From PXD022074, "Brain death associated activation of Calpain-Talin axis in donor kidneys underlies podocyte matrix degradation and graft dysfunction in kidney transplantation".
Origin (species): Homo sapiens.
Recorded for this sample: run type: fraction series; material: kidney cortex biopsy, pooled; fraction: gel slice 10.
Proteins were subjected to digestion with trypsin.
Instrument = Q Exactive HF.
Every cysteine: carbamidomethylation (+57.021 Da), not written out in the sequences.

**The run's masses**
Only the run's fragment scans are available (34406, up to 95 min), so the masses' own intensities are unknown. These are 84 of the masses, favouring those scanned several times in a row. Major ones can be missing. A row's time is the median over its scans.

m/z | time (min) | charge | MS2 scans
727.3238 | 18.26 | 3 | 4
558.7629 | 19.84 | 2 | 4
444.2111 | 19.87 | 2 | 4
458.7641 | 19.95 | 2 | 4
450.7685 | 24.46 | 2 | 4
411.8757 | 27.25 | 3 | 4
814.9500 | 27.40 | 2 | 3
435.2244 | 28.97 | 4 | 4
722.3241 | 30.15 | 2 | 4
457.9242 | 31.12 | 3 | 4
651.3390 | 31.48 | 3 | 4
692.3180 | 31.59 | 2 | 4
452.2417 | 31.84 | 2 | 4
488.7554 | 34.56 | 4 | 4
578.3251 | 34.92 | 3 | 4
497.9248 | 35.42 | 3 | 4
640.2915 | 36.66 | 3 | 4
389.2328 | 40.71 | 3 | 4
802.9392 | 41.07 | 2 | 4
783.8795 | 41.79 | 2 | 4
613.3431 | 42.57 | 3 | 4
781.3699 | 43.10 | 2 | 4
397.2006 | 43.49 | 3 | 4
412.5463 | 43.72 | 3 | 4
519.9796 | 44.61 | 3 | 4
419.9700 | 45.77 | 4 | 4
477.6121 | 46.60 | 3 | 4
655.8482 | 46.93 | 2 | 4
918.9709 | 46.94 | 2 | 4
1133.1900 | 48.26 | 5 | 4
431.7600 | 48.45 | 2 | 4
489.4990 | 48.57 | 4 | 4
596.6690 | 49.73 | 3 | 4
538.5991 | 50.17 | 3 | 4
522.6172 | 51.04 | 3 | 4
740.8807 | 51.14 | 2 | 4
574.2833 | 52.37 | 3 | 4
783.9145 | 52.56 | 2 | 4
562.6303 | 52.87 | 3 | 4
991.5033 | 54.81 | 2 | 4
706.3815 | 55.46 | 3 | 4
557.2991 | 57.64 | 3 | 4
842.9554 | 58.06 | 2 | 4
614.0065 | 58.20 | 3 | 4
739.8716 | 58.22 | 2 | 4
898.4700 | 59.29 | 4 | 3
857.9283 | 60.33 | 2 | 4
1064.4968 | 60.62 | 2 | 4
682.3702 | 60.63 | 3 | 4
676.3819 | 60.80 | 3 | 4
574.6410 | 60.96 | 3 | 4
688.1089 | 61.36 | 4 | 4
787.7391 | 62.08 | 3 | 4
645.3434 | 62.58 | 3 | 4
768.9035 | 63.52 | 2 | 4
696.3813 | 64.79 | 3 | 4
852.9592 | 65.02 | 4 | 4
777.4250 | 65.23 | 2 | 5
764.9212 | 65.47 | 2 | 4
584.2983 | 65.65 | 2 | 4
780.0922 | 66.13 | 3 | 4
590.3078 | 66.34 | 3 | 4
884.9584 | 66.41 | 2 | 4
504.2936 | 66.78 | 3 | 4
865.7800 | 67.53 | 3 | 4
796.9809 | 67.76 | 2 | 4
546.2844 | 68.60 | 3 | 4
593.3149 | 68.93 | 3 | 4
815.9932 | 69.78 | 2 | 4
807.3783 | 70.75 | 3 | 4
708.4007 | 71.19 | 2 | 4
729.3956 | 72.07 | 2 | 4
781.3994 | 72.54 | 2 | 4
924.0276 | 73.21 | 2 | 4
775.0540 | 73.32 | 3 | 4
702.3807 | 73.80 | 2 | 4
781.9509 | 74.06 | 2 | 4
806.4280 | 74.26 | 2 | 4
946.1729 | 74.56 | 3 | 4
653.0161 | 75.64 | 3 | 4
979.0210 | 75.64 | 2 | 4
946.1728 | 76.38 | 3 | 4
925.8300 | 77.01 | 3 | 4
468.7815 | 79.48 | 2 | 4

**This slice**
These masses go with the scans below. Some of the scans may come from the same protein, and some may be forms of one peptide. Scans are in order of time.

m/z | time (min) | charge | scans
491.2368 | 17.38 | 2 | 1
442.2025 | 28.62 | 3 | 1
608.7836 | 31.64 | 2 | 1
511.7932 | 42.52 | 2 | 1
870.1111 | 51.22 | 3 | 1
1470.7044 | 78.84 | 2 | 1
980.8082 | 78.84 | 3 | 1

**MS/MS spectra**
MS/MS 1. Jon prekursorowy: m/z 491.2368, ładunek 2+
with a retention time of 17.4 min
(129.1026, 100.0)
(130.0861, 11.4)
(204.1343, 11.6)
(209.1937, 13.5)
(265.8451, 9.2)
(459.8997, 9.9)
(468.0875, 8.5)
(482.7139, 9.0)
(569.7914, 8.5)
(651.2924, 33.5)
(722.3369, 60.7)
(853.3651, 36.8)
Call: KMASSSGEGK (90%)
Marked peaks: 129.1026: y1-H2O; 722.3369: y8; 853.3651: y9; 651.2924: y7; 204.1343: y2; 130.0861: y1-NH3

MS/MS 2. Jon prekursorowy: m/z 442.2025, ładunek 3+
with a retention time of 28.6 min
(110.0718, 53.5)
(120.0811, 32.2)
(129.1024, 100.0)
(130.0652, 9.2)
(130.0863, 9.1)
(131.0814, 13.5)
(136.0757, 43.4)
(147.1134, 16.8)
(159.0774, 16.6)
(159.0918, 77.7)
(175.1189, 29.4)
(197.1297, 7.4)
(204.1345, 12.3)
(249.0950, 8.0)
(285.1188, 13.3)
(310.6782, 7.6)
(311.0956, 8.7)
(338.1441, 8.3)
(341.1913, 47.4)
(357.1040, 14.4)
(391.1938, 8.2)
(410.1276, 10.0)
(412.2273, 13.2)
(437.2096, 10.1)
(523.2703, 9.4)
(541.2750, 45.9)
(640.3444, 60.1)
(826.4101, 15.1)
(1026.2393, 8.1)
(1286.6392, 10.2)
Call: no peptide assigned

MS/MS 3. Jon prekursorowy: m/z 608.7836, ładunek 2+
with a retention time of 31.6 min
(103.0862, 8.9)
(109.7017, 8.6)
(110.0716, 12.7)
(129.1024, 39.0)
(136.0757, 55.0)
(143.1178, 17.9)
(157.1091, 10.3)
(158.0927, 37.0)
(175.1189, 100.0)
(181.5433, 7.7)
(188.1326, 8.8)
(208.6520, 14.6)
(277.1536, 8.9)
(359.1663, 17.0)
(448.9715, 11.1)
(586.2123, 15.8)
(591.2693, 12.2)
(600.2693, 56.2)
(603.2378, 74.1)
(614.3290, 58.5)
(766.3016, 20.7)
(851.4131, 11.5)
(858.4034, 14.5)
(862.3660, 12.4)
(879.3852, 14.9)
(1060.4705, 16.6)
Call: RSDEDYLYR (99%)
Marked peaks: 175.1189: y1; 603.2378: b5; 614.3290: y4; 600.2693: precursor-NH3^2; 136.0757: imm(Y); 158.0927: y1-NH3; 766.3016: b6; 359.1663: b3; 1060.4705: y8; 586.2123: b5-NH3; 879.3852: b7; 858.4034: y6; 862.3660: b7-NH3; 157.1091: y1-H2O; 277.1536: YL internal

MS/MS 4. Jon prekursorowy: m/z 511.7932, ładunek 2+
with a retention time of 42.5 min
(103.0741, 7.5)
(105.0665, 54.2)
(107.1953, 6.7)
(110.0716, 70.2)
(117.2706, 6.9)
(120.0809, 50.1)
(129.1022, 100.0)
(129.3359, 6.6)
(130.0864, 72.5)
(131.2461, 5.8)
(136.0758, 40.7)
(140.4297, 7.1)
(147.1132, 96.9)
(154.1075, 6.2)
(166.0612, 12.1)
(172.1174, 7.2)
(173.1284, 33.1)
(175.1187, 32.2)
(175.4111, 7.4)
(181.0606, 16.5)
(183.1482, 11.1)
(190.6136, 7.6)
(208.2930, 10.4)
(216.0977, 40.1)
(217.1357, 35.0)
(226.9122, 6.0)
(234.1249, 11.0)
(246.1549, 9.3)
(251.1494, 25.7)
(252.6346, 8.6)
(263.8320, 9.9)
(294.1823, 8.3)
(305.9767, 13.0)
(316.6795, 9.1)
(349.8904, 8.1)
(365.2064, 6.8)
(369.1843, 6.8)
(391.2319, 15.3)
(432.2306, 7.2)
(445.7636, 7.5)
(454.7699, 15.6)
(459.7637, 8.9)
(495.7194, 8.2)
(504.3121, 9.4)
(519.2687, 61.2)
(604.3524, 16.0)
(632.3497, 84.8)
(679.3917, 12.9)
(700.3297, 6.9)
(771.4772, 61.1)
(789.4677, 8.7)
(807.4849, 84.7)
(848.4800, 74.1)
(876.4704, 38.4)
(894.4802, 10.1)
Call: SQFRLPFK (95%)
Marked peaks: 129.1022: y1-H2O; 147.1132: y1; 632.3497: b5; 807.4849: y6; 848.4800: a7; 130.0864: y1-NH3; 519.2687: b4; 120.0809: imm(F); 216.0977: b2; 876.4704: b7; 604.3524: a5; 391.2319: y3; 504.3121: y4; 316.6795: b5^2; 459.7637: y7-NH3^2; 294.1823: y2; 365.2064: b6^2

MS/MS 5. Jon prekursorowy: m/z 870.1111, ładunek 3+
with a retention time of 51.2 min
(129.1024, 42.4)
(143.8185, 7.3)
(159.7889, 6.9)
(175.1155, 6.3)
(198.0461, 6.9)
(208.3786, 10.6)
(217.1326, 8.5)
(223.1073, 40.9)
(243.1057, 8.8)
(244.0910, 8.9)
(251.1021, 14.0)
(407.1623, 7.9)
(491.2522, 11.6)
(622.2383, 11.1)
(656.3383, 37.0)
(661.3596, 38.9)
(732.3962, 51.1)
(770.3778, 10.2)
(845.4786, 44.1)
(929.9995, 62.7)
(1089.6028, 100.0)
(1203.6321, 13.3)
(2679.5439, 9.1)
Call: SYENQKPPFDAKNPFLAAVTTNR (90%)
Marked peaks: 1089.6028: y10; 929.9995: y17^2; 732.3962: y7; 845.4786: y8; 223.1073: a2; 661.3596: y6; 656.3383: PPFDAK internal; 251.1021: b2; 1203.6321: y11; 491.2522: y4; 622.2383: b5; 244.0910: EN internal; 243.1057: NQ internal; 175.1155: y1

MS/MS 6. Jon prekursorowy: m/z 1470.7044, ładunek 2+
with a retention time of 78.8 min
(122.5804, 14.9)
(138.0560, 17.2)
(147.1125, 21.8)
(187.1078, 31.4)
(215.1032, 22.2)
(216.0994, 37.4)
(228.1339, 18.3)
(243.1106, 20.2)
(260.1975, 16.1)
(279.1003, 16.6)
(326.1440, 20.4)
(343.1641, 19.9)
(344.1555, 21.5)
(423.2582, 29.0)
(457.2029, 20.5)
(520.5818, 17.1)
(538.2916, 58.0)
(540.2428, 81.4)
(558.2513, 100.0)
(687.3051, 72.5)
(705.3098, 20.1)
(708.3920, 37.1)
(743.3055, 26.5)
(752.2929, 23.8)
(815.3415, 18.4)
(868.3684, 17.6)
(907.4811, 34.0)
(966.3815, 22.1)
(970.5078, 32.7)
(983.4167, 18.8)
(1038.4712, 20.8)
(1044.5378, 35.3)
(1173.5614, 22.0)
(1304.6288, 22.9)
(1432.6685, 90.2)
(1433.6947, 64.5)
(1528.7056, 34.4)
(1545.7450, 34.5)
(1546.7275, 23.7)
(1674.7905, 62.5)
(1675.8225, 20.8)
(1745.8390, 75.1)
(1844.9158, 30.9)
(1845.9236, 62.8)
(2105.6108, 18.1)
Call: DVQNTFYDIVAELGAMEHAQAVDYIK (99%)
Marked peaks: 558.2513: b5; 1432.6685: y13; 540.2428: b5-H2O; 1745.8390: y16; 687.3051: b6-H2O; 1845.9236: y17 isotope; 1674.7905: y15; 538.2916: y4; 216.0994: NT internal; 708.3920: y6; 1044.5378: y9; 1545.7450: y14; 907.4811: y8; 970.5078: y18-H2O^2; 187.1078: a2; 1844.9158: y17; 423.2582: y3; 1304.6288: y11; 215.1032: b2; 966.3815: b8-NH3; 147.1125: y1; 344.1555: QNT internal; 457.2029: b4; 326.1440: QNT-H2O internal; 705.3098: b6; 343.1641: b3; 983.4167: b8; 228.1339: VQ internal; 868.3684: b7; 260.1975: y2

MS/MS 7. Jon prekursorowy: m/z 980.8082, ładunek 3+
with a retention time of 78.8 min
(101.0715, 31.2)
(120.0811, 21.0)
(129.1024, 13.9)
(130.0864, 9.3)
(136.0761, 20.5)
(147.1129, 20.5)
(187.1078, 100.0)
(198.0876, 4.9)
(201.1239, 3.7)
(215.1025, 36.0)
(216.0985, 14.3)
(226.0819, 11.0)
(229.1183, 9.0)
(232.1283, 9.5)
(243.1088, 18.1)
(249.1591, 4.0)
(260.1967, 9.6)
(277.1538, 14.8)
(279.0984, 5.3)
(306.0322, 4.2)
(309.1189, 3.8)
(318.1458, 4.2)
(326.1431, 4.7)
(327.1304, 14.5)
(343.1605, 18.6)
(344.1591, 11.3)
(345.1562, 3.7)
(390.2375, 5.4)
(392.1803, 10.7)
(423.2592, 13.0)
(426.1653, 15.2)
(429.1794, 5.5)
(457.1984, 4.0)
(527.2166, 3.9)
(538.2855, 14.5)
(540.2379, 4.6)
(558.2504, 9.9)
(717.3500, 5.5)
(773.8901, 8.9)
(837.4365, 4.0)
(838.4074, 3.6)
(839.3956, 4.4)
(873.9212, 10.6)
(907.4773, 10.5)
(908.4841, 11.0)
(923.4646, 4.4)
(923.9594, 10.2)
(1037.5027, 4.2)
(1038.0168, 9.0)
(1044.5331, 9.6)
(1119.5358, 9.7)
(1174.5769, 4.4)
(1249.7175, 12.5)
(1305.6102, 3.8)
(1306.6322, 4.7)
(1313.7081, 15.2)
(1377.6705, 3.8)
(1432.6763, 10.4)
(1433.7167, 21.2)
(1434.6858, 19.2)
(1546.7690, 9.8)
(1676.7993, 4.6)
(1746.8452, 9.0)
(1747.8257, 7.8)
The same neutral mass as scan 6, in a different charge state and at about the same time. Recurring here: that scan's b5, y1, y2, y3, y4, y8, y9 and y13.
Call: DVQNTFYDIVAELGAMEHAQAVDYIK (90%)
Marked peaks: 187.1078: a2; 215.1025: b2; 101.0715: imm(Q); 120.0811: imm(F); 136.0761: imm(Y); 147.1129: y1; 343.1605: b3; 243.1088: QN internal; 426.1653: FYD internal; 277.1538: YI internal; 538.2855: y4; 216.0985: NT internal; 129.1024: y1-H2O; 423.2592: y3; 908.4841: y8 isotope; 392.1803: YDI internal; 907.4773: y8; 1432.6763: y13; 558.2504: b5; 260.1967: y2; 1044.5331: y9; 130.0864: y1-NH3; 229.1183: DI internal; 279.0984: YD internal; 198.0876: NT-H2O internal; 540.2379: b5-H2O; 457.1984: b4; 249.1591: YI-CO internal; 201.1239: DI-CO internal

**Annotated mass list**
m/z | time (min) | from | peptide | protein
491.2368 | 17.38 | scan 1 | KMASSSGEGK | POR
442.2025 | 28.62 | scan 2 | unknown | -
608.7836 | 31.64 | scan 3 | RSDEDYLYR | POR
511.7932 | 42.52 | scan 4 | SQFRLPFK | POR
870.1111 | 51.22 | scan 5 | SYENQKPPFDAKNPFLAAVTTNR | POR
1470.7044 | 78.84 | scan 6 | DVQNTFYDIVAELGAMEHAQAVDYIK | POR
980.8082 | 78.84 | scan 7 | DVQNTFYDIVAELGAMEHAQAVDYIK | POR

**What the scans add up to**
- Scans 1, 3, 4, 5, 6 and 7: 5 peptides of NADPH--cytochrome P450 reductase (POR, P16435). These scans cover residues 268-290, 404-413, 516-523, 568-576 and 638-663 of its 677 residues.